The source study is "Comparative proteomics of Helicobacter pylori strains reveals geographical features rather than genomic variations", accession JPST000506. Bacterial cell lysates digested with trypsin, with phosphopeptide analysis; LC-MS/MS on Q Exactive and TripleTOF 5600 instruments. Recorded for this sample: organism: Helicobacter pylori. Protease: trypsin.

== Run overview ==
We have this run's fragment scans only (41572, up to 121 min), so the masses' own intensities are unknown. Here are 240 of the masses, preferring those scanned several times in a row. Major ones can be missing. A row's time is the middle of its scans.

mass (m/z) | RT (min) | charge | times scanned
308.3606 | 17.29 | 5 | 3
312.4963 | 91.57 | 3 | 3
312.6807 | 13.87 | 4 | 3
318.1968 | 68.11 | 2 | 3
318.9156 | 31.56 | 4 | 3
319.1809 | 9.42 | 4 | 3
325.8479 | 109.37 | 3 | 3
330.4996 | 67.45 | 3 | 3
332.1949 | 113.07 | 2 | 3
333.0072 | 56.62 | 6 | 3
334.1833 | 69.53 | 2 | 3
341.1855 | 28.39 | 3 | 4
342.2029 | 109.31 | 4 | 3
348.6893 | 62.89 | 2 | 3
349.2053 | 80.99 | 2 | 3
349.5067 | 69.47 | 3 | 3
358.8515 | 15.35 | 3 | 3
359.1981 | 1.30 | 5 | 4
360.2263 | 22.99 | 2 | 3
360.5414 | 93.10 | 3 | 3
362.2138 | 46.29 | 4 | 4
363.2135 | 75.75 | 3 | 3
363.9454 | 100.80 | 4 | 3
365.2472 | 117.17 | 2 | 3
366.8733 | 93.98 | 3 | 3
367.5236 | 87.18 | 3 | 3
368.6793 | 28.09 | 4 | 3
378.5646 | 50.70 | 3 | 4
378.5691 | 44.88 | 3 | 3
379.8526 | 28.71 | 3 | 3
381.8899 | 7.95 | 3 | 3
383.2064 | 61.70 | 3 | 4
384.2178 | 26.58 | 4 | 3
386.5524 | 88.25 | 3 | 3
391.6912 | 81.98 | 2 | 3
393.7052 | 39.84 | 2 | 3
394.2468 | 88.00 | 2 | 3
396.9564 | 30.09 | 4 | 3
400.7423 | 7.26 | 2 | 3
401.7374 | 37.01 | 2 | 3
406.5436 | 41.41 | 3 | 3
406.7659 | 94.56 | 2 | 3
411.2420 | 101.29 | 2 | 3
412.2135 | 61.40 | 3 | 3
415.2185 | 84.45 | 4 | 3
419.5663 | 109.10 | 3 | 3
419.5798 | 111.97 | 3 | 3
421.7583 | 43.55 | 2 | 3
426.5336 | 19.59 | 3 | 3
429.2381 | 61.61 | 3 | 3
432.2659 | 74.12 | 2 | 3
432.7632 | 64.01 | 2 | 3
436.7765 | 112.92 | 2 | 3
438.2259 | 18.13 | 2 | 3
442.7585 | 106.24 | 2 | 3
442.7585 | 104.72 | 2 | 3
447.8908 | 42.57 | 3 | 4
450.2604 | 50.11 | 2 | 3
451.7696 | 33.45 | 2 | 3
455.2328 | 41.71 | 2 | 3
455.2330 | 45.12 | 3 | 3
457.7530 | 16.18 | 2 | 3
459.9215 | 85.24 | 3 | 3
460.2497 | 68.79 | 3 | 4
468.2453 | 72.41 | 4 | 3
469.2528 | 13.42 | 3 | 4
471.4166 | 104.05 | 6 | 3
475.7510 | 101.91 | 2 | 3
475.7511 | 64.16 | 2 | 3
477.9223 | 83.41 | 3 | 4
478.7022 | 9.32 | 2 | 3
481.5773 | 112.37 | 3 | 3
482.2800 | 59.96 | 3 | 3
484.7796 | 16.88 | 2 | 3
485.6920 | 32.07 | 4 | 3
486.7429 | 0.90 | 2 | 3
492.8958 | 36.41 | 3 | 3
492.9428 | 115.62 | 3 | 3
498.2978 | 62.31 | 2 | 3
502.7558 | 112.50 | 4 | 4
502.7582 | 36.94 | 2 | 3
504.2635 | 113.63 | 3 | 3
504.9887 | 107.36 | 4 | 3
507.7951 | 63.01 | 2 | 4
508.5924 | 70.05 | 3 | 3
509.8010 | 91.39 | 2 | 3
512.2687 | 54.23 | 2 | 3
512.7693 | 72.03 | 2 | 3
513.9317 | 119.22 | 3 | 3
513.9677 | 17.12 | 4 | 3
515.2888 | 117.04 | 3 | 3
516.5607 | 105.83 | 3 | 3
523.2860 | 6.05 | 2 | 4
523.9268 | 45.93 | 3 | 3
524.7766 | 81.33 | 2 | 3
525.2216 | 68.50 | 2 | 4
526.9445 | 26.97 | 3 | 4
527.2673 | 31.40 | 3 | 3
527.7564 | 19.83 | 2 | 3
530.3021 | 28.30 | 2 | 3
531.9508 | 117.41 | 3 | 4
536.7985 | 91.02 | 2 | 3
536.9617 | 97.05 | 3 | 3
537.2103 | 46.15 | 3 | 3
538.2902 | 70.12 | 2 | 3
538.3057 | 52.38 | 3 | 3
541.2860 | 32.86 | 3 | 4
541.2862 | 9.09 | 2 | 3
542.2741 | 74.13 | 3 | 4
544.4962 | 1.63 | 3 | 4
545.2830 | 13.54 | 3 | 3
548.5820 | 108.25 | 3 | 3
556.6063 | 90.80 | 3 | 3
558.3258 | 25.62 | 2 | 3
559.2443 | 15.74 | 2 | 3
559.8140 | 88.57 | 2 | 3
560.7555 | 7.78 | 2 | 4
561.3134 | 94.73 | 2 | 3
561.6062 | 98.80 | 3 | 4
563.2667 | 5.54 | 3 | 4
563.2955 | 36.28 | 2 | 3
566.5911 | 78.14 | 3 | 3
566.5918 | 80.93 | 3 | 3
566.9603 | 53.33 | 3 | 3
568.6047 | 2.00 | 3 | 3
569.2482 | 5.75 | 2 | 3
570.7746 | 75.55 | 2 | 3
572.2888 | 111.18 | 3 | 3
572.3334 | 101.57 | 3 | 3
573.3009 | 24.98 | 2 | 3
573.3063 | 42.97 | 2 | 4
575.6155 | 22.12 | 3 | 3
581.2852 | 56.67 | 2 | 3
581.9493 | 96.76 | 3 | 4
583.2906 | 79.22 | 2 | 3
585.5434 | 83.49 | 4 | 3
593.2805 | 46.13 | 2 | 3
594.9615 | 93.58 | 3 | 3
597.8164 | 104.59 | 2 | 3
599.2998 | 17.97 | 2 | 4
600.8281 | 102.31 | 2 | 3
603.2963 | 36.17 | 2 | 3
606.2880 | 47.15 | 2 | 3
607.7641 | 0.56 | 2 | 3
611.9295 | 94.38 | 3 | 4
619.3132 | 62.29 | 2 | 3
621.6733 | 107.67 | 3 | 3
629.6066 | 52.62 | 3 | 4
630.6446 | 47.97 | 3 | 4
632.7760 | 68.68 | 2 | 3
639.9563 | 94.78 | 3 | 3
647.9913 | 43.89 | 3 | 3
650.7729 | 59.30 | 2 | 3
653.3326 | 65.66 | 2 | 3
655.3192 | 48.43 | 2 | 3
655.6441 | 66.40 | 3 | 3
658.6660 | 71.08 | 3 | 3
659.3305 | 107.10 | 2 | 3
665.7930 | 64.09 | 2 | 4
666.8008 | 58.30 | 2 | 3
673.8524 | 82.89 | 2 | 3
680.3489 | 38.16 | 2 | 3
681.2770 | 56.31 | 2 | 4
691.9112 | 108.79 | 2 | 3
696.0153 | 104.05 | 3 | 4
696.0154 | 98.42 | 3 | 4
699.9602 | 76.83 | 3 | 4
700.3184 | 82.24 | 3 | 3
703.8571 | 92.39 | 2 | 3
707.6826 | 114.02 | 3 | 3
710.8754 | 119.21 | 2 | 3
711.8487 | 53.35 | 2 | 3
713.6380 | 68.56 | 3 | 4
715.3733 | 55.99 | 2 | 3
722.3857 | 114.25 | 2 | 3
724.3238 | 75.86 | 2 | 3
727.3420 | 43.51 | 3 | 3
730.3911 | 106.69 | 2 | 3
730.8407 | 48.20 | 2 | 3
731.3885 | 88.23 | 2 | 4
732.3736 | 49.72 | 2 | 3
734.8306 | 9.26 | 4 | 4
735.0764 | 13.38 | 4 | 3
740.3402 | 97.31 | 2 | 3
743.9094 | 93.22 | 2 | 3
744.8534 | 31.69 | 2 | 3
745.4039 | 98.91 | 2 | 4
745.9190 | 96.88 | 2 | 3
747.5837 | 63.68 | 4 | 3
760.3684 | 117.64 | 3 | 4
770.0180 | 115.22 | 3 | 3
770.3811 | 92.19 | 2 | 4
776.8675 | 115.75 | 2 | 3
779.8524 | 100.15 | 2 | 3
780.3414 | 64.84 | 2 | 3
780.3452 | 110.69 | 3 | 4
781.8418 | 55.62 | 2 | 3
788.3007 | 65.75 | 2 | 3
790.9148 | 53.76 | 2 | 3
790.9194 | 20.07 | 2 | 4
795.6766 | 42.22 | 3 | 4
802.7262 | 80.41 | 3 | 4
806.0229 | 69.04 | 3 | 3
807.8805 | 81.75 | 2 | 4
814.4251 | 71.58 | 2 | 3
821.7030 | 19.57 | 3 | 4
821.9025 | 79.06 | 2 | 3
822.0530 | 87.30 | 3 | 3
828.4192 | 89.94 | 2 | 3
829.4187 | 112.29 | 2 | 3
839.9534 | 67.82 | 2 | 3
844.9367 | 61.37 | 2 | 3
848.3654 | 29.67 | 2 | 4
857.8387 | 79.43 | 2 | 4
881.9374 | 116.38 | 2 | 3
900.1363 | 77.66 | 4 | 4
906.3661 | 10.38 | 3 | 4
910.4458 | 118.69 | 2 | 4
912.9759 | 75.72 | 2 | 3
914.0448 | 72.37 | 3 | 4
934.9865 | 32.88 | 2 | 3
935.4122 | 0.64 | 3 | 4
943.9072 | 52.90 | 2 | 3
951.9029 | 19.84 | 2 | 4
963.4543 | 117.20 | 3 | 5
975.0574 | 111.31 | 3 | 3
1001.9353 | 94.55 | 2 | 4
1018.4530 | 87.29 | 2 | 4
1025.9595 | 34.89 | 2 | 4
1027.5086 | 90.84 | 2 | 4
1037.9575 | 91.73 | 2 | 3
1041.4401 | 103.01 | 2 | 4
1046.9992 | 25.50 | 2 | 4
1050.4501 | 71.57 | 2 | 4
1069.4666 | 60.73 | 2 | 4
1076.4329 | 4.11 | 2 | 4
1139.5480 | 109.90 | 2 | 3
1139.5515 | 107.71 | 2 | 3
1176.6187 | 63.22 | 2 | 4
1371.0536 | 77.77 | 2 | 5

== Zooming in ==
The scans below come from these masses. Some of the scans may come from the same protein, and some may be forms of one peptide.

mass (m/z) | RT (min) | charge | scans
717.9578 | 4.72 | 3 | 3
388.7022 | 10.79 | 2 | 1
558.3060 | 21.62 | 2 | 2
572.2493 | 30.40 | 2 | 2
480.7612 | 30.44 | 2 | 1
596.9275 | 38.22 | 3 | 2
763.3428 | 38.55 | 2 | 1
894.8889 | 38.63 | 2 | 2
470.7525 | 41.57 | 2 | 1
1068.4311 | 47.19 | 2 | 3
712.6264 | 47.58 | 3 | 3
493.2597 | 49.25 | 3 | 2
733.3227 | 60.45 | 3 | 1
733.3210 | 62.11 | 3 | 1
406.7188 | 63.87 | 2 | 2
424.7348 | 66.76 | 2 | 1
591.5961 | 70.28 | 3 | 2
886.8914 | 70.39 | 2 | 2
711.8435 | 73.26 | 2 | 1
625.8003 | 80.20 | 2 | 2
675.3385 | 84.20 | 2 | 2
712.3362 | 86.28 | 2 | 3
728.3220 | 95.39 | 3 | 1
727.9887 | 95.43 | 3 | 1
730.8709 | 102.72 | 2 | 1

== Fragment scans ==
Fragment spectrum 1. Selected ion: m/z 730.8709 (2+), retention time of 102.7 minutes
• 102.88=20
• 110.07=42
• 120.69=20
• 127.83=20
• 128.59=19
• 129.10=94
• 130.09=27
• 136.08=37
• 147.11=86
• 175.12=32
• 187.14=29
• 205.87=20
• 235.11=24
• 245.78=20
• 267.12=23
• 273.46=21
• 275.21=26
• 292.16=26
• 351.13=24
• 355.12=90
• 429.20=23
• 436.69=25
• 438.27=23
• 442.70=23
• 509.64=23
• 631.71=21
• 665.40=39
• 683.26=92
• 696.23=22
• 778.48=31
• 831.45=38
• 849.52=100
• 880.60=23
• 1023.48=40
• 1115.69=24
Suggested sequence: [Gln->pyro-Glu]-QNEEQALNLYKK [99%]
Fragment assignments:
147.11  y1
275.21  y2
438.27  y3
665.40  y5
778.48  y6
849.52  y7
355.12  b3
683.26  b6
1023.48  b9
129.10  y1-H2O
130.09  y1-NH3
292.16  int(YK)
136.08  imm(Y)

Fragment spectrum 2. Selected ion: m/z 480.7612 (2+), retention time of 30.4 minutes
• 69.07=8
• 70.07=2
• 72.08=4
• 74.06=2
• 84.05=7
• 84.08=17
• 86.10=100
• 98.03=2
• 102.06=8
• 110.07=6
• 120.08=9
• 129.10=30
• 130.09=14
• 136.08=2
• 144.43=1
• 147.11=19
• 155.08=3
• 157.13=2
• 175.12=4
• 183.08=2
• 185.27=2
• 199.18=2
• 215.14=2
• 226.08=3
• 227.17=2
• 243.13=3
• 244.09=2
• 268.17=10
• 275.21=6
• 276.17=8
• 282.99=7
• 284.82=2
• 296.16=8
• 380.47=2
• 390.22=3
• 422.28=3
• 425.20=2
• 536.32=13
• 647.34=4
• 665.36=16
Suggested sequence: [Gln->pyro-Glu]-QAIENFKK [99%]
Fragment assignments:
147.11  y1
275.21  y2
422.28  y3
536.32  y4
665.36  y5
183.08  b2
296.16  b3
425.20  b4
129.10  y1-H2O
130.09  y1-NH3
647.34  y5-H2O
84.05  a1
155.08  a2
268.17  a3
215.14  int(IE-CO)
226.08  int(EN-H2O)
243.13  int(IE)
244.09  int(EN)
276.17  int(FK)
84.08  imm(K-NH3)
86.10  imm(L/I)
102.06  imm(E)
120.08  imm(F)

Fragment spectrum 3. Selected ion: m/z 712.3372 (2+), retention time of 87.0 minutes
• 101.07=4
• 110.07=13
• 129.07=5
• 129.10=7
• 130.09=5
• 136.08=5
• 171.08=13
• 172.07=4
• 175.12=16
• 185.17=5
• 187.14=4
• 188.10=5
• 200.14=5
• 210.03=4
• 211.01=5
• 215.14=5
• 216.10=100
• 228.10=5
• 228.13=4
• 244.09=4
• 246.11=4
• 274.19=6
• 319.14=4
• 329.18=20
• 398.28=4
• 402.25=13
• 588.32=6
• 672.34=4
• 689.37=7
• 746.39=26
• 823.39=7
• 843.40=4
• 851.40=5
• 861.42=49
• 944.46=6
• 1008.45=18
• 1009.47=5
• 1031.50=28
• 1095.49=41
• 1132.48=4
Suggested sequence: TNLSM[Oxidation]N[Deamidated]GTWQVR [99%]
Fragment assignments:
175.12  y1
274.19  y2
402.25  y3
588.32  y4
689.37  y5
746.39  y6
861.42  y7
1008.45  y8
1095.49  y9
216.10  b2
329.18  b3
843.40  y7-H2O
944.46  y8-CH4SO
1132.48  b10-H2O
188.10  a2
200.14  int(NL-CO)
228.13  int(NL)
101.07  imm(Q)

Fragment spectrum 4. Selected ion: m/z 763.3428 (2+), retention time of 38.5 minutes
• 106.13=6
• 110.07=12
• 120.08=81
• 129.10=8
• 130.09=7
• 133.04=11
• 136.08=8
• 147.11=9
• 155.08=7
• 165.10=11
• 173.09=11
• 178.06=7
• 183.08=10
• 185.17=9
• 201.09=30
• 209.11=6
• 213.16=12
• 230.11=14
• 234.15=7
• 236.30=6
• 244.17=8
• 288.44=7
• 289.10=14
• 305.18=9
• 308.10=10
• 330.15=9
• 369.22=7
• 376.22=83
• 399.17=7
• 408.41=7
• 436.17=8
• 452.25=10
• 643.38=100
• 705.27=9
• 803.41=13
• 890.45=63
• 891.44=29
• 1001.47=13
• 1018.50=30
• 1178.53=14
Suggested sequence: EAFC[Carbamidomethyl]QSC[Carbamidomethyl]PGITQK [99%]
Fragment assignments:
147.11  y1
376.22  y3
643.38  y6
803.41  y7
1018.50  y9
1178.53  y10
201.09  b2
129.10  y1-H2O
130.09  y1-NH3
1001.47  y9-NH3
183.08  b2-H2O
330.15  b3-H2O
705.27  b6-H2O
173.09  a2
155.08  int(PG)
230.11  int(TQ)
289.10  int(C[Carbamidomethyl]Q)
308.10  int(FC[Carbamidomethyl])
120.08  imm(F)
133.04  imm(C(cam))

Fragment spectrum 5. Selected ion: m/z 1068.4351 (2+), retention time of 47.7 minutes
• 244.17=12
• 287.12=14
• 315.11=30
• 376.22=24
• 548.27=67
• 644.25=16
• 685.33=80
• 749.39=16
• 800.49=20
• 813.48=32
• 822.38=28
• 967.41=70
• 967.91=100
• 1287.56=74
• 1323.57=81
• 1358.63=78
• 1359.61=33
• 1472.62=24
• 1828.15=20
Suggested sequence: DSPGC[Carbamidomethyl]FNAGNMYHHGDGATK [90%]
Fragment assignments:
376.22  y4
548.27  y6
685.33  y7
822.38  y8
1287.56  y12
1472.62  y14
967.41  y18²⁺
315.11  int(PGC[Carbamidomethyl])
967.91  y18²⁺ M+1

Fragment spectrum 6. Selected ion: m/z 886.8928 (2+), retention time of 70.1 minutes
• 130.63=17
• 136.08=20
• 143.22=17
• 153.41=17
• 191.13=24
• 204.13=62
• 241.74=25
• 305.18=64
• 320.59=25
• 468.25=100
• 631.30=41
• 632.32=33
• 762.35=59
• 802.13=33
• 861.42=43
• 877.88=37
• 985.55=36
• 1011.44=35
Suggested sequence: EGSGC[Carbamidomethyl]HNVAVMYYTGK [90%]
Fragment assignments:
204.13  y2
305.18  y3
468.25  y4
762.35  y6
861.42  y7
1011.44  b10
877.88  precursor-H2O²⁺
136.08  imm(Y)

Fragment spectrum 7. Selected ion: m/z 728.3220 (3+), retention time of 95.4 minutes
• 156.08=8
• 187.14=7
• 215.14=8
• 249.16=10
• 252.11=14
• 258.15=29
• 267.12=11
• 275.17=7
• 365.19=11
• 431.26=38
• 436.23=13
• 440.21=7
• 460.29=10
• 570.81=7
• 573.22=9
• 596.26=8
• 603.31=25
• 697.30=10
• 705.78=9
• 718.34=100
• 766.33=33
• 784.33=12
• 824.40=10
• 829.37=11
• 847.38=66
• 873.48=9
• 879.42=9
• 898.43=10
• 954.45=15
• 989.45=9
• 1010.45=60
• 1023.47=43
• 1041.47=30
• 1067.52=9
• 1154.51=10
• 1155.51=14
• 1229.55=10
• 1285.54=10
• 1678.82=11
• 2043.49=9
Suggested sequence: NHLAC[Carbamidomethyl]TSLGSMYEDGDGVQK selected as M+1 [99%]
Fragment assignments:
275.17  y2
431.26  y4
603.31  y6
718.34  y7
847.38  y8
1010.45  y9
1285.54  y12
252.11  b2
365.19  b3
436.23  b4
596.26  b5
697.30  b6
784.33  b7
954.45  b9
1041.47  b10
258.15  y2-NH3
829.37  y8-H2O
766.33  b7-H2O
879.42  b8-H2O
440.21  b8-H2O²⁺
1023.47  b10-H2O
1154.51  b11-H2O
1155.51  b11-NH3

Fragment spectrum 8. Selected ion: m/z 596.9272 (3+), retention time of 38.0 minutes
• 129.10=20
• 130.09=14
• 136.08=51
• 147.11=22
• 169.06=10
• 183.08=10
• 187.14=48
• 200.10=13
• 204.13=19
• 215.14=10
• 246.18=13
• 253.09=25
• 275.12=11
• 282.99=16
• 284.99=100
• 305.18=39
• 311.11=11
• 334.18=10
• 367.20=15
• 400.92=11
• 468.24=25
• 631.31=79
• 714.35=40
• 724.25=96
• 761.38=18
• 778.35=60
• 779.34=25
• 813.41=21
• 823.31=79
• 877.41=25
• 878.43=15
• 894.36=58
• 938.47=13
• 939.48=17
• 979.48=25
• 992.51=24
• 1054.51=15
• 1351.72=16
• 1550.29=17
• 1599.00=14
Relative to scan 6, this peptide measures about 15.99 Da heavier. Shared peaks include scan 6's y2, y3 and y4. Shifted by that mass: that scan's y6 to 778.35, y7 to 877.41.
Suggested sequence: EGSGC[Carbamidomethyl]HNVAVM[Oxidation]YYTGK [90%]
Fragment assignments:
147.11  y1
204.13  y2
305.18  y3
468.24  y4
631.31  y5
778.35  y6
877.41  y7
129.10  y1-H2O
130.09  y1-NH3
714.35  y6-CH4SO
813.41  y7-CH4SO
169.06  b2-H2O
724.25  b7-H2O
823.31  b8-H2O
894.36  b9-H2O
311.11  int(M[Oxidation]Y)
136.08  imm(Y)

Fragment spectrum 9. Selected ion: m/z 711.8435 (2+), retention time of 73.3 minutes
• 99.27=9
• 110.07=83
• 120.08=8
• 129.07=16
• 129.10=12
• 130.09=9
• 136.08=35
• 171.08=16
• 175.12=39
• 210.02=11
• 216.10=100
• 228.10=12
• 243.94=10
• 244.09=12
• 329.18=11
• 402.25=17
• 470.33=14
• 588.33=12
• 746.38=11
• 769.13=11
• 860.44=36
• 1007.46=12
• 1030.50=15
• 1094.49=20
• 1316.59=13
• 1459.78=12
Relative to scan 3, this peptide measures about 0.99 Da lighter. Recurring here: that scan's b2, b3, y1, y3, y4 and y6. Shifted by that mass: scan 3's y7 to 860.44, y8 to 1007.46, y9 to 1094.49.
Suggested sequence: TNLSM[Oxidation]NGTWQVR [99%]
Fragment assignments:
175.12  y1
402.25  y3
588.33  y4
746.38  y6
860.44  y7
1007.46  y8
1094.49  y9
216.10  b2
329.18  b3
1030.50  y9-CH4SO

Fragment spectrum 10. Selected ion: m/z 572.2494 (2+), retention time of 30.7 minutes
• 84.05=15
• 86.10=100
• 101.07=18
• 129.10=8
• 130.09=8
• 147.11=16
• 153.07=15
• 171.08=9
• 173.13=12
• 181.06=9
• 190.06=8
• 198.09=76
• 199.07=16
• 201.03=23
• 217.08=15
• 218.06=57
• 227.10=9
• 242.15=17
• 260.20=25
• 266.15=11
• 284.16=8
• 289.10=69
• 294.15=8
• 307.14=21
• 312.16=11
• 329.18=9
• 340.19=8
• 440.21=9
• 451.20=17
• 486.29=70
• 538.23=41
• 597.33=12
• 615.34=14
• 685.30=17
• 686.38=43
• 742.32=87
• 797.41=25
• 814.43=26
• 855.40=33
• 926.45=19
Suggested sequence: GC[Carbamidomethyl]ALGFSGSC[Carbamidomethyl]K [99%]
Fragment assignments:
147.11  y1
307.14  y2
451.20  y4
538.23  y5
685.30  y6
742.32  y7
855.40  y8
926.45  y9
218.06  b2
289.10  b3
129.10  y1-H2O
130.09  y1-NH3
190.06  a2
242.15  int(ALG)
86.10  imm(L/I)
Likely co-fragmented peptide: ESIQAEPELK, 2+, precursor 572.30. Ions: b2 217.08, y2 260.20, y4 486.29, y5 615.34, y6 686.38, y7 814.43

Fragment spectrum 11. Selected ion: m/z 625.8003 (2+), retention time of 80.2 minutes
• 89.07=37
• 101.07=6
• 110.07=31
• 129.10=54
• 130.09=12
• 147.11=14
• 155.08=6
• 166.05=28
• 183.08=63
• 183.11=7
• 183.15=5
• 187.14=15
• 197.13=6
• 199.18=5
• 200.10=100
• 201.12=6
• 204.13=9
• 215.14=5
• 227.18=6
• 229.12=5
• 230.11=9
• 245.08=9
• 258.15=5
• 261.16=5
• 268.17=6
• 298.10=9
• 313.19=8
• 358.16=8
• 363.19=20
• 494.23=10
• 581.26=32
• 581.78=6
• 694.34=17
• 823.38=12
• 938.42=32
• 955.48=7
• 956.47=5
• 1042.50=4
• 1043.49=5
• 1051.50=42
Suggested sequence: AQLDELSMSEK [99%]
Fragment assignments:
147.11  y1
363.19  y3
494.23  y4
581.26  y5
694.34  y6
823.38  y7
938.42  y8
1051.50  y9
200.10  b2
313.19  b3
129.10  y1-H2O
130.09  y1-NH3
258.15  y2-H2O
183.08  b2-NH3
183.11  int(LS-H2O)
201.12  int(LS)
229.12  int(LD)
245.08  int(DE)
358.16  int(LDE)
101.07  imm(Q)

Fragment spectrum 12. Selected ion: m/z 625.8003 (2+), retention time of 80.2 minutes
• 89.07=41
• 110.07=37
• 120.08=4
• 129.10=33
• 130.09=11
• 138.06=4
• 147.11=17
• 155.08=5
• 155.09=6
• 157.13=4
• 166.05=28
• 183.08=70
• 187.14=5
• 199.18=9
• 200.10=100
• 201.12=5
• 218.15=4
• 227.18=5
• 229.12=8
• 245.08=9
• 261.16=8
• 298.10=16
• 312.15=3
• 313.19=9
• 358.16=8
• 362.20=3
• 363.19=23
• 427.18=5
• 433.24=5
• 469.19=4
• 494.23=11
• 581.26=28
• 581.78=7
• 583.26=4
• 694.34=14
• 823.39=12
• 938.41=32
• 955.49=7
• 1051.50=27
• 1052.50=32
The same precursor as scan 11 and at about the same time. The peaks in common include that scan's y1, y3, y4, y5, y6, y7, y8 and y9.
Suggested sequence: AQLDELSMSEK [99%]
Fragment assignments:
147.11  y1
363.19  y3
494.23  y4
581.26  y5
694.34  y6
823.39  y7
938.41  y8
1051.50  y9
200.10  b2
313.19  b3
129.10  y1-H2O
130.09  y1-NH3
183.08  b2-NH3
201.12  int(LS)
229.12  int(LD)
245.08  int(DE)
358.16  int(LDE)
1052.50  y9 M+1

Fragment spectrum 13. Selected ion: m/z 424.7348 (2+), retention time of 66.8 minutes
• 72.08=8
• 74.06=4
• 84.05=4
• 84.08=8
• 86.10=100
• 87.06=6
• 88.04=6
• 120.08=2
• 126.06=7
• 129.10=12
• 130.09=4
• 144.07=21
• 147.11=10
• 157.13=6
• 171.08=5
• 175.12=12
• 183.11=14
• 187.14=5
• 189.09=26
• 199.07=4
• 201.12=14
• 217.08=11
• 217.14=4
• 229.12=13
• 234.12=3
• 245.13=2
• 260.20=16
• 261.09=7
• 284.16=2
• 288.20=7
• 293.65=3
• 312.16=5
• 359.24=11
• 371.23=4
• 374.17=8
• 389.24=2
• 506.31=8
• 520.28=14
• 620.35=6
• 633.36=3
Suggested sequence: LDNFAIR [99%]
Fragment assignments:
175.12  y1
288.20  y2
359.24  y3
506.31  y4
620.35  y5
229.12  b2
201.12  a2
86.10  imm(L/I)
87.06  imm(N)
88.04  imm(D)
120.08  imm(F)

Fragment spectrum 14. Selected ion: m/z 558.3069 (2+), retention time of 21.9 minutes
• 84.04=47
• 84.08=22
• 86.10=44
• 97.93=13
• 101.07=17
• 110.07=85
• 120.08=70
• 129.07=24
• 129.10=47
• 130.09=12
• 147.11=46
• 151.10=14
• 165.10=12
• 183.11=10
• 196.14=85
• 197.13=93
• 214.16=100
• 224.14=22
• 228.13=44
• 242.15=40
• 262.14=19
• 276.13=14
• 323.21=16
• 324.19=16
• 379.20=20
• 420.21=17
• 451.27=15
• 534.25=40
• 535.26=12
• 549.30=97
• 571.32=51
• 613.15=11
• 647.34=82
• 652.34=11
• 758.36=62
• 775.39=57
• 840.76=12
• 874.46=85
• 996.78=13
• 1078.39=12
Suggested sequence: QIVQLNGTDK [99%]
Fragment assignments:
147.11  y1
262.14  y2
420.21  y4
534.25  y5
647.34  y6
775.39  y7
874.46  y8
242.15  b2
129.10  y1-H2O
130.09  y1-NH3
758.36  y7-NH3
379.20  y7-H2O²⁺
224.14  b2-H2O
323.21  b3-H2O
324.19  b3-NH3
451.27  b4-H2O
101.07  a1
214.16  a2
549.30  precursor-H2O²⁺
228.13  int(VQ)
84.04  imm(Q-NH3)
84.08  imm(K-NH3)
86.10  imm(L/I)

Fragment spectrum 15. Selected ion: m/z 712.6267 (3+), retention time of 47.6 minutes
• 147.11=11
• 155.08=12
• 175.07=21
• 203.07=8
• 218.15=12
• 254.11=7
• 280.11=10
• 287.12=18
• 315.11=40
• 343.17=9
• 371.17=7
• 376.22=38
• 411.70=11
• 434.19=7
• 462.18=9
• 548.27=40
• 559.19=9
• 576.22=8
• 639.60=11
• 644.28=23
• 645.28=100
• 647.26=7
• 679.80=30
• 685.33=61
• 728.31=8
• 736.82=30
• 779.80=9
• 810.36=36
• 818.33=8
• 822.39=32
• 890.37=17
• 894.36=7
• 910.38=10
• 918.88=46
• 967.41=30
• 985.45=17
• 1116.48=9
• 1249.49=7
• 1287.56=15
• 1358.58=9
Same neutral mass as scan 5, at another charge and at about the same time. The peaks in common include scan 5's y4, y6, y7, y8, y12 and y18²⁺.
Suggested sequence: DSPGC[Carbamidomethyl]FNAGNMYHHGDGATK [99%]
Fragment assignments:
147.11  y1
376.22  y4
548.27  y6
685.33  y7
343.17  y7²⁺
822.39  y8
411.70  y8²⁺
985.45  y9
1116.48  y10
1287.56  y12
644.28  y12²⁺
1358.58  y13
679.80  y13²⁺
736.82  y14²⁺
810.36  y15²⁺
890.37  y16²⁺
918.88  y17²⁺
967.41  y18²⁺
645.28  y18³⁺
203.07  b2
728.31  y14-NH3²⁺
910.38  y17-NH3²⁺
175.07  a2
155.08  int(PG)
315.11  int(PGC[Carbamidomethyl])
462.18  int(PGC[Carbamidomethyl]F)
576.22  int(PGC[Carbamidomethyl]FN)
647.26  int(PGC[Carbamidomethyl]FNA)

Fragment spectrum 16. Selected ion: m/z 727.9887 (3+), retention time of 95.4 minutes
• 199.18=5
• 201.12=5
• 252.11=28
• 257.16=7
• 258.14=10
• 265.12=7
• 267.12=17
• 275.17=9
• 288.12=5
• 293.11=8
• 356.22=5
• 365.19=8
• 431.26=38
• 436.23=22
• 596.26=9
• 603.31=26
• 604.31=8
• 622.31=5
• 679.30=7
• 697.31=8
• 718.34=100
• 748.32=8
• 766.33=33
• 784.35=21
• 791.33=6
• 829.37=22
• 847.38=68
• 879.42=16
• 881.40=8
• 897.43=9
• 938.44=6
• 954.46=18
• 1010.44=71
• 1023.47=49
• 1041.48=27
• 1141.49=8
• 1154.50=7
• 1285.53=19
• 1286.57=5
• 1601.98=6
Suggested sequence: NHLAC[Carbamidomethyl]TSLGSMYEDGDGVQK [98%]
Fragment assignments:
275.17  y2
431.26  y4
603.31  y6
718.34  y7
847.38  y8
1010.44  y9
1141.49  y10
1285.53  y12
252.11  b2
365.19  b3
436.23  b4
596.26  b5
697.31  b6
784.35  b7
897.43  b8
954.46  b9
1041.48  b10
257.16  y2-H2O
258.14  y2-NH3
829.37  y8-H2O
679.30  b6-H2O
766.33  b7-H2O
879.42  b8-H2O
1023.47  b10-H2O
1154.50  b11-H2O
201.12  int(SL)
265.12  int(YE-CO)
293.11  int(YE)

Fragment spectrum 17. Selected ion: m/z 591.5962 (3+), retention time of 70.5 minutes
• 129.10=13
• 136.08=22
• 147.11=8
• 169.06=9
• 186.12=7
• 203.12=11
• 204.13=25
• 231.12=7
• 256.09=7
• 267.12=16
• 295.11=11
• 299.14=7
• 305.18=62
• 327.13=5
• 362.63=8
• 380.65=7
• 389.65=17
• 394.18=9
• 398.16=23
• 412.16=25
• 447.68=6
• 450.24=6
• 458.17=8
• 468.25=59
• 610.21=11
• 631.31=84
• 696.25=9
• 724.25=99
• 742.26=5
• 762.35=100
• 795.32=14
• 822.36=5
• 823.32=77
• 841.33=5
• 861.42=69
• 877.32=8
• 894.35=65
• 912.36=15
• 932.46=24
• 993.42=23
The same neutral mass as scan 6, in a different charge state and at about the same time. Recurring here: that scan's y2, y3, y4, y6 and y7.
Suggested sequence: EGSGC[Carbamidomethyl]HNVAVMYYTGK [99%]
Fragment assignments:
147.11  y1
204.13  y2
305.18  y3
468.25  y4
631.31  y5
762.35  y6
861.42  y7
932.46  y8
742.26  b7
841.33  b8
912.36  b9
129.10  y1-H2O
186.12  y2-H2O
450.24  y4-H2O
169.06  b2-H2O
256.09  b3-H2O
610.21  b6-H2O
724.25  b7-H2O
362.63  b7-H2O²⁺
823.32  b8-H2O
412.16  b8-H2O²⁺
894.35  b9-H2O
447.68  b9-H2O²⁺
993.42  b10-H2O
203.12  int(VM-CO)
231.12  int(VM)
267.12  int(MY-CO)
295.11  int(MY)
299.14  int(YY-CO)
327.13  int(YY)
394.18  int(VMY)
458.17  int(MYY)
136.08  imm(Y)

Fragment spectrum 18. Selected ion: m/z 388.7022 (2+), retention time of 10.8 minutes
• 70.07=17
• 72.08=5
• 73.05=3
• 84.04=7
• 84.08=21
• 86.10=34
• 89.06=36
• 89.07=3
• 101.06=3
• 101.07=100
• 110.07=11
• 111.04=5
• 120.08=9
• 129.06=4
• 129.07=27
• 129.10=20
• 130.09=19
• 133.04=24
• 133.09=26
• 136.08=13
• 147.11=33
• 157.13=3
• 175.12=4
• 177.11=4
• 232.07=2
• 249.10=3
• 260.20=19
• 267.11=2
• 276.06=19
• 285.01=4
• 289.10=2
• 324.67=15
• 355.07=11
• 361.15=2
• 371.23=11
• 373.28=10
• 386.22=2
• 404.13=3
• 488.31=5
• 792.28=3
Suggested sequence: GAC[Carbamidomethyl]DILK [50%] or GAC[Carbamidomethyl]DLLK [50%]
These differ only by I and L, which have the same mass.
Fragment assignments under the best match:
147.11  y1
260.20  y2
373.28  y3
488.31  y4
324.67  y5²⁺
129.07  b2
289.10  b3
404.13  b4
129.10  y1-H2O
130.09  y1-NH3
101.07  a2
232.07  int(AC[Carbamidomethyl])
276.06  int(C[Carbamidomethyl]D)
84.08  imm(K-NH3)
86.10  imm(L/I)
133.04  imm(C(cam))

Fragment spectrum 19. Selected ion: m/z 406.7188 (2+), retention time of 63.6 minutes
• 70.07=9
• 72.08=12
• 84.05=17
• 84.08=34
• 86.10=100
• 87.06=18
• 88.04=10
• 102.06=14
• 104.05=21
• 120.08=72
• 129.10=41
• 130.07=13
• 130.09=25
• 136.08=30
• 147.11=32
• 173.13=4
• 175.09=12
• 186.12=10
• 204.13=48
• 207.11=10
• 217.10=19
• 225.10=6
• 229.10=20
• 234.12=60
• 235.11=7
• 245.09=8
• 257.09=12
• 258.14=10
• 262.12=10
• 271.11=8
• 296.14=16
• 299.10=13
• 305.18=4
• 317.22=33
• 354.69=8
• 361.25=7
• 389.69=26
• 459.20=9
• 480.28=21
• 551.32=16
Suggested sequence: NFAYLGK [99%]
Fragment assignments:
147.11  y1
204.13  y2
317.22  y3
480.28  y4
551.32  y5
262.12  b2
129.10  y1-H2O
130.09  y1-NH3
186.12  y2-H2O
245.09  b2-NH3
87.06  a1
234.12  a2
207.11  int(AY-CO)
235.11  int(AY)
84.08  imm(K-NH3)
86.10  imm(L/I)
120.08  imm(F)
136.08  imm(Y)

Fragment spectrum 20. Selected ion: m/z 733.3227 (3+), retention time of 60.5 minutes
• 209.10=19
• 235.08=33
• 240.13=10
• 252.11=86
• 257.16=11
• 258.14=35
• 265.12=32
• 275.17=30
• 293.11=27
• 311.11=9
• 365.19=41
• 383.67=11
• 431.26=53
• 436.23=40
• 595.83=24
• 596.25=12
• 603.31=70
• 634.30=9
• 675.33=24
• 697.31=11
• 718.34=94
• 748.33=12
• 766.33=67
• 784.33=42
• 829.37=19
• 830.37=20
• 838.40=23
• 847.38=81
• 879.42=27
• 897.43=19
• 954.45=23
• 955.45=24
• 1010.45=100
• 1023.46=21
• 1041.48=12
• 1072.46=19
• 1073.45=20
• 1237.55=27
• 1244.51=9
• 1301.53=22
Compared with scan 16, the neutral mass is about 16.00 Da heavier. Shared peaks include that scan's b9, b10, y2, y4, y6, y7, y8 and y9. Moved by the same mass: scan 16's y12 to 1301.53.
Suggested sequence: NHLAC[Carbamidomethyl]TSLGSM[Oxidation]YEDGDGVQK [99%]
Fragment assignments:
275.17  y2
431.26  y4
603.31  y6
718.34  y7
847.38  y8
1010.45  y9
1244.51  y11
1301.53  y12
252.11  b2
365.19  b3
436.23  b4
596.25  b5
697.31  b6
784.33  b7
897.43  b8
954.45  b9
1041.48  b10
257.16  y2-H2O
258.14  y2-NH3
829.37  y8-H2O
235.08  b2-NH3
766.33  b7-H2O
383.67  b7-H2O²⁺
879.42  b8-H2O
1023.46  b10-H2O
265.12  int(YE-CO)
293.11  int(YE)
311.11  int(M[Oxidation]Y)
955.45  b9 M+1

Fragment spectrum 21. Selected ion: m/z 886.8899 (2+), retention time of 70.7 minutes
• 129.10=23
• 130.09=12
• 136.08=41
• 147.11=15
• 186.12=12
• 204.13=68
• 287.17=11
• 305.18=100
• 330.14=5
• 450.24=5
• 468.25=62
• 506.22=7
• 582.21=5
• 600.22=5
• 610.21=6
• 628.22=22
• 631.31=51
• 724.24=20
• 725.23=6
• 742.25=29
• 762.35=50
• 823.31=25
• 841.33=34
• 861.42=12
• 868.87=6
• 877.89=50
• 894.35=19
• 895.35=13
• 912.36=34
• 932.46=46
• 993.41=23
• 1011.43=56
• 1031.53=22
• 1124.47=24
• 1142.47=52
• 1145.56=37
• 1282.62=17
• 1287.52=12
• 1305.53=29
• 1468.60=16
The same neutral mass as scan 17, in a different charge state and at about the same time. The peaks in common include scan 17's y1, y2, y3, y4, y5, y6, y7 and y8.
Suggested sequence: EGSGC[Carbamidomethyl]HNVAVMYYTGK [99%]
Fragment assignments:
147.11  y1
204.13  y2
305.18  y3
468.25  y4
631.31  y5
762.35  y6
861.42  y7
932.46  y8
1031.53  y9
1145.56  y10
1282.62  y11
628.22  b6
742.25  b7
841.33  b8
912.36  b9
1011.43  b10
506.22  b10²⁺
1142.47  b11
1305.53  b12
1468.60  b13
129.10  y1-H2O
130.09  y1-NH3
186.12  y2-H2O
287.17  y3-H2O
450.24  y4-H2O
610.21  b6-H2O
724.24  b7-H2O
725.23  b7-NH3
823.31  b8-H2O
894.35  b9-H2O
895.35  b9-NH3
993.41  b10-H2O
1124.47  b11-H2O
1287.52  b12-H2O
600.22  a6
877.89  precursor-H2O²⁺
136.08  imm(Y)

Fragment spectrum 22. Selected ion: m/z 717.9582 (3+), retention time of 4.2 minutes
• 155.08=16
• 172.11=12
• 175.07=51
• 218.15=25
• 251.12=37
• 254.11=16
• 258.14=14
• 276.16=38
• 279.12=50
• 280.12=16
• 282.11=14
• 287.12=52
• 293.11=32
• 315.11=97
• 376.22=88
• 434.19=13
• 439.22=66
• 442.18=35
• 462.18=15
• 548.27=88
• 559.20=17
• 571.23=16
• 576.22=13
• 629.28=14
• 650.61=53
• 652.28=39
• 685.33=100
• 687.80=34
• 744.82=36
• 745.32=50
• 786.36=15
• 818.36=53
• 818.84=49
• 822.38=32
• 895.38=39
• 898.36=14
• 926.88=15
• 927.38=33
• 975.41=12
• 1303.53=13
Relative to scan 15, the neutral mass is about 15.99 Da heavier. The peaks in common include that scan's y4, y6, y7 and y8. Shifted by that mass, divided by the ion's charge: scan 15's y12 to 1303.53, y12²⁺ to 652.28, y13²⁺ to 687.80, y14²⁺ to 744.82, y15²⁺ to 818.36.
Suggested sequence: DSPGC[Carbamidomethyl]FNAGNM[Oxidation]YHHGDGATK [99%]
Fragment assignments:
376.22  y4
548.27  y6
685.33  y7
822.38  y8
1303.53  y12
652.28  y12²⁺
687.80  y13²⁺
744.82  y14²⁺
818.36  y15²⁺
898.36  y16²⁺
926.88  y17²⁺
975.41  y18²⁺
650.61  y18³⁺
786.36  y15-CH4SO²⁺
282.11  b3-H2O
175.07  a2
155.08  int(PG)
315.11  int(PGC[Carbamidomethyl])
462.18  int(PGC[Carbamidomethyl]F)
576.22  int(PGC[Carbamidomethyl]FN)
745.32  y14²⁺ M+1
927.38  y17²⁺ M+1

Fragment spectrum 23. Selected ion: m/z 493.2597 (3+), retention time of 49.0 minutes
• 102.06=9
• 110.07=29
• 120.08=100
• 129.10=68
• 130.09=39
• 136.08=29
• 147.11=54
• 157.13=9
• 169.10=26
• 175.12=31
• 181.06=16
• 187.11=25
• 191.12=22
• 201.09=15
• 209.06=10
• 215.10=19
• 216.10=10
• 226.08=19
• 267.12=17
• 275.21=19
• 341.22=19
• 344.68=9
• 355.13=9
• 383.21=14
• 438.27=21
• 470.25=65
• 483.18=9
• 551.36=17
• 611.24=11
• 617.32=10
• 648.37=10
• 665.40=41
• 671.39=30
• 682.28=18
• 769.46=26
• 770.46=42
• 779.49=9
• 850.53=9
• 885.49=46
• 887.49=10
Relative to scan 1, this peptide measures about 17.03 Da heavier. Shared peaks include that scan's y1, y2, y3 and y5.
Suggested sequence: QNEEQALNLYKK [90%]
Fragment assignments:
147.11  y1
275.21  y2
438.27  y3
551.36  y4
665.40  y5
129.10  y1-H2O
130.09  y1-NH3
648.37  y5-NH3
226.08  b2-NH3
355.13  b3-NH3
483.18  b4-H2O
611.24  b5-H2O
682.28  b6-H2O
341.22  int(LNL)
102.06  imm(E)
136.08  imm(Y)

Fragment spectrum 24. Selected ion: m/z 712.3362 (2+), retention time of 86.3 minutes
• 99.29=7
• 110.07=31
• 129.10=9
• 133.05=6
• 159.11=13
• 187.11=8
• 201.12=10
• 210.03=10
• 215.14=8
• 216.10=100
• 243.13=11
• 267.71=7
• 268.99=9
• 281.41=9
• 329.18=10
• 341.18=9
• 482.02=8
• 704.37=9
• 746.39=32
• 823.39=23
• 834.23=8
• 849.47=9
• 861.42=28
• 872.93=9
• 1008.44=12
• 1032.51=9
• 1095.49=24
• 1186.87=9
The same precursor as scan 3. Recurring here: scan 3's b2, b3, y6, y7, y8 and y9.
Suggested sequence: TNLSM[Oxidation]N[Deamidated]GTWQVR [85%]
Fragment assignments:
746.39  y6
861.42  y7
1008.44  y8
1095.49  y9
216.10  b2
329.18  b3
201.12  int(LS)

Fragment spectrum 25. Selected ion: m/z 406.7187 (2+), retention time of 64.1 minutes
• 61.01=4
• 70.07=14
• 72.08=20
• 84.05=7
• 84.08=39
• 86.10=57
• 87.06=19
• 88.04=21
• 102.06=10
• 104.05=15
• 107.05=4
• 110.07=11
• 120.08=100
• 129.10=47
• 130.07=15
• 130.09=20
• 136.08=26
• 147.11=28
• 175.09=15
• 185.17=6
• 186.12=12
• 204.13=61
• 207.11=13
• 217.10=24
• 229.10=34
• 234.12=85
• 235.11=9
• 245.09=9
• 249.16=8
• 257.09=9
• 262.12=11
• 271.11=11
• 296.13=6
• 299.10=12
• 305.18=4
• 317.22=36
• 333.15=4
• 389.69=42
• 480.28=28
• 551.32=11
Same precursor as scan 19. The peaks in common include that scan's b2, y1, y2, y3, y4 and y5.
Suggested sequence: NFAYLGK [99%]
Fragment assignments:
147.11  y1
204.13  y2
317.22  y3
480.28  y4
551.32  y5
262.12  b2
129.10  y1-H2O
130.09  y1-NH3
186.12  y2-H2O
245.09  b2-NH3
87.06  a1
234.12  a2
207.11  int(AY-CO)
235.11  int(AY)
84.08  imm(K-NH3)
86.10  imm(L/I)
120.08  imm(F)
136.08  imm(Y)

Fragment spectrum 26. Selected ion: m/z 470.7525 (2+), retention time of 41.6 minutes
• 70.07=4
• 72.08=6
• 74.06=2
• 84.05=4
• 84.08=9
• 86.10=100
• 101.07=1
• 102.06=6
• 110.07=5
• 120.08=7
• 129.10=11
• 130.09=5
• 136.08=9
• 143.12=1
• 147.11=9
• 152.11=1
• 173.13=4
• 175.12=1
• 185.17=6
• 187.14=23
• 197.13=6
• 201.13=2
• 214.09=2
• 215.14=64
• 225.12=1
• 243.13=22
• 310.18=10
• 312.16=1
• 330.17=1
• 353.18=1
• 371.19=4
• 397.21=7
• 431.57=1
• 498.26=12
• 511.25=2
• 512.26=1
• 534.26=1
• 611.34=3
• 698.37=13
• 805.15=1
Suggested sequence: LESLTSYK [99%]
Fragment assignments:
147.11  y1
310.18  y2
397.21  y3
498.26  y4
611.34  y5
698.37  y6
243.13  b2
330.17  b3
129.10  y1-H2O
130.09  y1-NH3
225.12  b2-H2O
312.16  b3-H2O
215.14  a2
173.13  int(SL-CO)
201.13  int(SL)
74.06  imm(T)
84.05  imm(E-H2O)
84.08  imm(K-NH3)
86.10  imm(L/I)
102.06  imm(E)
136.08  imm(Y)

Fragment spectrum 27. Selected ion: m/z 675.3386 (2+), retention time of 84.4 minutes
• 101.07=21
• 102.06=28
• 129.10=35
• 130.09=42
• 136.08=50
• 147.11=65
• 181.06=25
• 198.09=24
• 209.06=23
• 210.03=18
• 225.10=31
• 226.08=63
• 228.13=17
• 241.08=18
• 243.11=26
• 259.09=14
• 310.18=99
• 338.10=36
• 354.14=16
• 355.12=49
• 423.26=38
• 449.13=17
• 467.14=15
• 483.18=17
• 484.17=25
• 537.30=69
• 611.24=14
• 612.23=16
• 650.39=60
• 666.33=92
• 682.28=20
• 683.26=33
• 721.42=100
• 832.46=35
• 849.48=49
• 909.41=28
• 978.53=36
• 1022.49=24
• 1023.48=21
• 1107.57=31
Against scan 23, the neutral mass is about 128.09 Da lighter. The peaks in common include that scan's y1. Moved by the same mass: that scan's y3 to 310.18 (y2 here), y4 to 423.26 (y3 here), y5 to 537.30 (y4 here).
Suggested sequence: QNEEQALNLYK [99%]
Fragment assignments:
147.11  y1
310.18  y2
423.26  y3
537.30  y4
650.39  y5
721.42  y6
849.48  y7
978.53  y8
1107.57  y9
243.11  b2
129.10  y1-H2O
130.09  y1-NH3
832.46  y7-NH3
225.10  b2-H2O
226.08  b2-NH3
354.14  b3-H2O
355.12  b3-NH3
483.18  b4-H2O
484.17  b4-NH3
611.24  b5-H2O
612.23  b5-NH3
682.28  b6-H2O
683.26  b6-NH3
909.41  b8-H2O
1022.49  b9-H2O
1023.48  b9-NH3
101.07  a1
666.33  precursor-H2O²⁺
228.13  int(LN)
241.08  int(EE-H2O)
259.09  int(EE)
102.06  imm(E)
136.08  imm(Y)

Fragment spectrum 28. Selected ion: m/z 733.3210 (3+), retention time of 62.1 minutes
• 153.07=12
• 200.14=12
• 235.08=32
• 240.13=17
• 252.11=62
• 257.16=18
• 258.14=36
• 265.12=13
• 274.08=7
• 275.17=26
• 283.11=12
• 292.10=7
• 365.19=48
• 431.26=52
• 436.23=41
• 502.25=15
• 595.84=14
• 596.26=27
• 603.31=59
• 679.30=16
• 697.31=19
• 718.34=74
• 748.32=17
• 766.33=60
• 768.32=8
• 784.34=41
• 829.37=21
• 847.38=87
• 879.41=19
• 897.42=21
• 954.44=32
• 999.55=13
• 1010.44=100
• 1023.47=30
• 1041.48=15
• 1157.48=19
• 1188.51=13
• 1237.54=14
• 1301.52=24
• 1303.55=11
The same precursor as scan 20, but 2 min later. Shared peaks include scan 20's b10, y2, y4, y6, y7, y8, y9 and y12.
Suggested sequence: NHLAC[Carbamidomethyl]TSLGSM[Oxidation]YEDGDGVQK [99%]
Fragment assignments:
275.17  y2
431.26  y4
603.31  y6
718.34  y7
847.38  y8
1010.44  y9
1157.48  y10
1301.52  y12
252.11  b2
365.19  b3
436.23  b4
596.26  b5
697.31  b6
784.34  b7
897.42  b8
954.44  b9
1041.48  b10
1188.51  b11
257.16  y2-H2O
258.14  y2-NH3
829.37  y8-H2O
235.08  b2-NH3
679.30  b6-H2O
766.33  b7-H2O
879.41  b8-H2O
1023.47  b10-H2O
274.08  int(GSM[Oxidation]-H2O)
292.10  int(GSM[Oxidation])

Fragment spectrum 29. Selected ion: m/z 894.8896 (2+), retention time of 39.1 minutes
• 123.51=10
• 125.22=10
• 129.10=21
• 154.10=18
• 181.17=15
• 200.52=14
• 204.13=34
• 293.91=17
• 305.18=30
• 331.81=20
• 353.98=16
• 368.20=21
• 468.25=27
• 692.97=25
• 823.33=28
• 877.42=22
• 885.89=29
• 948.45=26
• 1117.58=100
The same neutral mass as scan 8, at another charge. Recurring here: that scan's y2, y3, y4 and y7.
Suggested sequence: EGSGC[Carbamidomethyl]HNVAVM[Oxidation]YYTGK [90%]
Fragment assignments:
204.13  y2
305.18  y3
468.25  y4
877.42  y7
948.45  y8
129.10  y1-H2O
823.33  b8-H2O
885.89  precursor-H2O²⁺

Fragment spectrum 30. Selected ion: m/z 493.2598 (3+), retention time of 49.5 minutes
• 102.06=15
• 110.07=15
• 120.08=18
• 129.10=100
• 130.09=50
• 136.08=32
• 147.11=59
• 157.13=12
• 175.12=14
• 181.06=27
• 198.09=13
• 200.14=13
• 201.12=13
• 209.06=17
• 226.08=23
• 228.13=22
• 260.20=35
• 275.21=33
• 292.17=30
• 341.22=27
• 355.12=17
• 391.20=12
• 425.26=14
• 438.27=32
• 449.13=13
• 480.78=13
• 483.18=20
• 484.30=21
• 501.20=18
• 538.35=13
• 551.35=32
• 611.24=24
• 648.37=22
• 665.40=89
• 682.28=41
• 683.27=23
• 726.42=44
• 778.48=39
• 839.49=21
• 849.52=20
Same precursor as scan 23. Shared peaks include that scan's y1, y2, y3, y4 and y5.
Suggested sequence: QNEEQALNLYKK [99%]
Fragment assignments:
147.11  y1
275.21  y2
438.27  y3
551.35  y4
665.40  y5
778.48  y6
849.52  y7
425.26  y7²⁺
501.20  b4
129.10  y1-H2O
130.09  y1-NH3
648.37  y5-NH3
480.78  y8-NH3²⁺
226.08  b2-NH3
355.12  b3-NH3
483.18  b4-H2O
611.24  b5-H2O
682.28  b6-H2O
683.27  b6-NH3
200.14  int(LN-CO)
228.13  int(LN)
292.17  int(YK)
341.22  int(LNL)
391.20  int(NLY)
102.06  imm(E)
136.08  imm(Y)

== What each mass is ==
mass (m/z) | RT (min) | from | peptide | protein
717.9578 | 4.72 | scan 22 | DSPGC[Carbamidomethyl]FNAGNM[Oxidation]YHHGDGATK | a variant or close relative of hcpC
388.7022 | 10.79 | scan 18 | GAC[Carbamidomethyl]DILK (I or L uncertain) | hcpC
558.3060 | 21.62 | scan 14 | QIVQLNGTDK | fliG
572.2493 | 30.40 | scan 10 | GC[Carbamidomethyl]ALGFSGSC[Carbamidomethyl]K | Beta-lactamase (A0AAE7P5W5)
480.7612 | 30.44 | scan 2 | [Gln->pyro-Glu]-QAIENFKK | hcpC
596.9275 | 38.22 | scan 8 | EGSGC[Carbamidomethyl]HNVAVM[Oxidation]YYTGK | Beta-lactamase (A0AAE7P5W5)
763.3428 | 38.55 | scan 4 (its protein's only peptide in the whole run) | EAFC[Carbamidomethyl]QSC[Carbamidomethyl]PGITQK | HP_0274 (or a close relative) (rests on one peptide)
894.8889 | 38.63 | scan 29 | EGSGC[Carbamidomethyl]HNVAVM[Oxidation]YYTGK | Beta-lactamase (A0AAE7P5W5)
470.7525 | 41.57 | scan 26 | LESLTSYK | fliG
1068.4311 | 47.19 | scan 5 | DSPGC[Carbamidomethyl]FNAGNMYHHGDGATK | a variant or close relative of hcpC
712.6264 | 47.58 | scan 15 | DSPGC[Carbamidomethyl]FNAGNMYHHGDGATK | a variant or close relative of hcpC
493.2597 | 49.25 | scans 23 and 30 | QNEEQALNLYKK | Beta-lactamase (A0AAE7P5W5)
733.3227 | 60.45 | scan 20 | NHLAC[Carbamidomethyl]TSLGSM[Oxidation]YEDGDGVQK | Beta-lactamase (A0AAE7P5W5)
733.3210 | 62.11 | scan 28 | NHLAC[Carbamidomethyl]TSLGSM[Oxidation]YEDGDGVQK | Beta-lactamase (A0AAE7P5W5)
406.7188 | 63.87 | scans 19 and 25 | NFAYLGK | fliG
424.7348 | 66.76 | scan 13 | LDNFAIR | fliG
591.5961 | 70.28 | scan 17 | EGSGC[Carbamidomethyl]HNVAVMYYTGK | Beta-lactamase (A0AAE7P5W5)
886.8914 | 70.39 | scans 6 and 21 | EGSGC[Carbamidomethyl]HNVAVMYYTGK | Beta-lactamase (A0AAE7P5W5)
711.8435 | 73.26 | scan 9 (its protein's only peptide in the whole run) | TNLSM[Oxidation]NGTWQVR | crdA (rests on one peptide)
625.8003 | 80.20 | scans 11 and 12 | AQLDELSMSEK | fliG
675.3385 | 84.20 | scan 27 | QNEEQALNLYK | Beta-lactamase (A0AAE7P5W5)
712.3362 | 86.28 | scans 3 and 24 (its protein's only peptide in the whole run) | TNLSM[Oxidation]N[Deamidated]GTWQVR | crdA (rests on one peptide)
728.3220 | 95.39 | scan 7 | NHLAC[Carbamidomethyl]TSLGSMYEDGDGVQK selected as M+1 | Beta-lactamase (A0AAE7P5W5)
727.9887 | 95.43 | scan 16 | NHLAC[Carbamidomethyl]TSLGSMYEDGDGVQK | Beta-lactamase (A0AAE7P5W5)
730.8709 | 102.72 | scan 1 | [Gln->pyro-Glu]-QNEEQALNLYKK | Beta-lactamase (A0AAE7P5W5)

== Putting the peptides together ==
- Scans 1, 6, 7, 8, 10, 16, 17, 20, 21, 23, 27, 28, 29 and 30: 5 peptides of Beta-lactamase (HG562_00750, A0AAE7P5W5). These scans cover residues 95-114, 222-233, 239-254 and 270-280 of its 305 residues.
- Scans 2, 5, 15, 18 and 22: 3 peptides of Putative beta-lactamase HcpC (hcpC, O25728) or of its close relatives.
- Scans 11, 12, 13, 14, 19, 25 and 26: 5 peptides of Flagellar motor switch protein FliG (fliG, O25119). These scans cover residues 11-21, 52-61, 118-124, 195-202 and 254-260 of its 343 residues.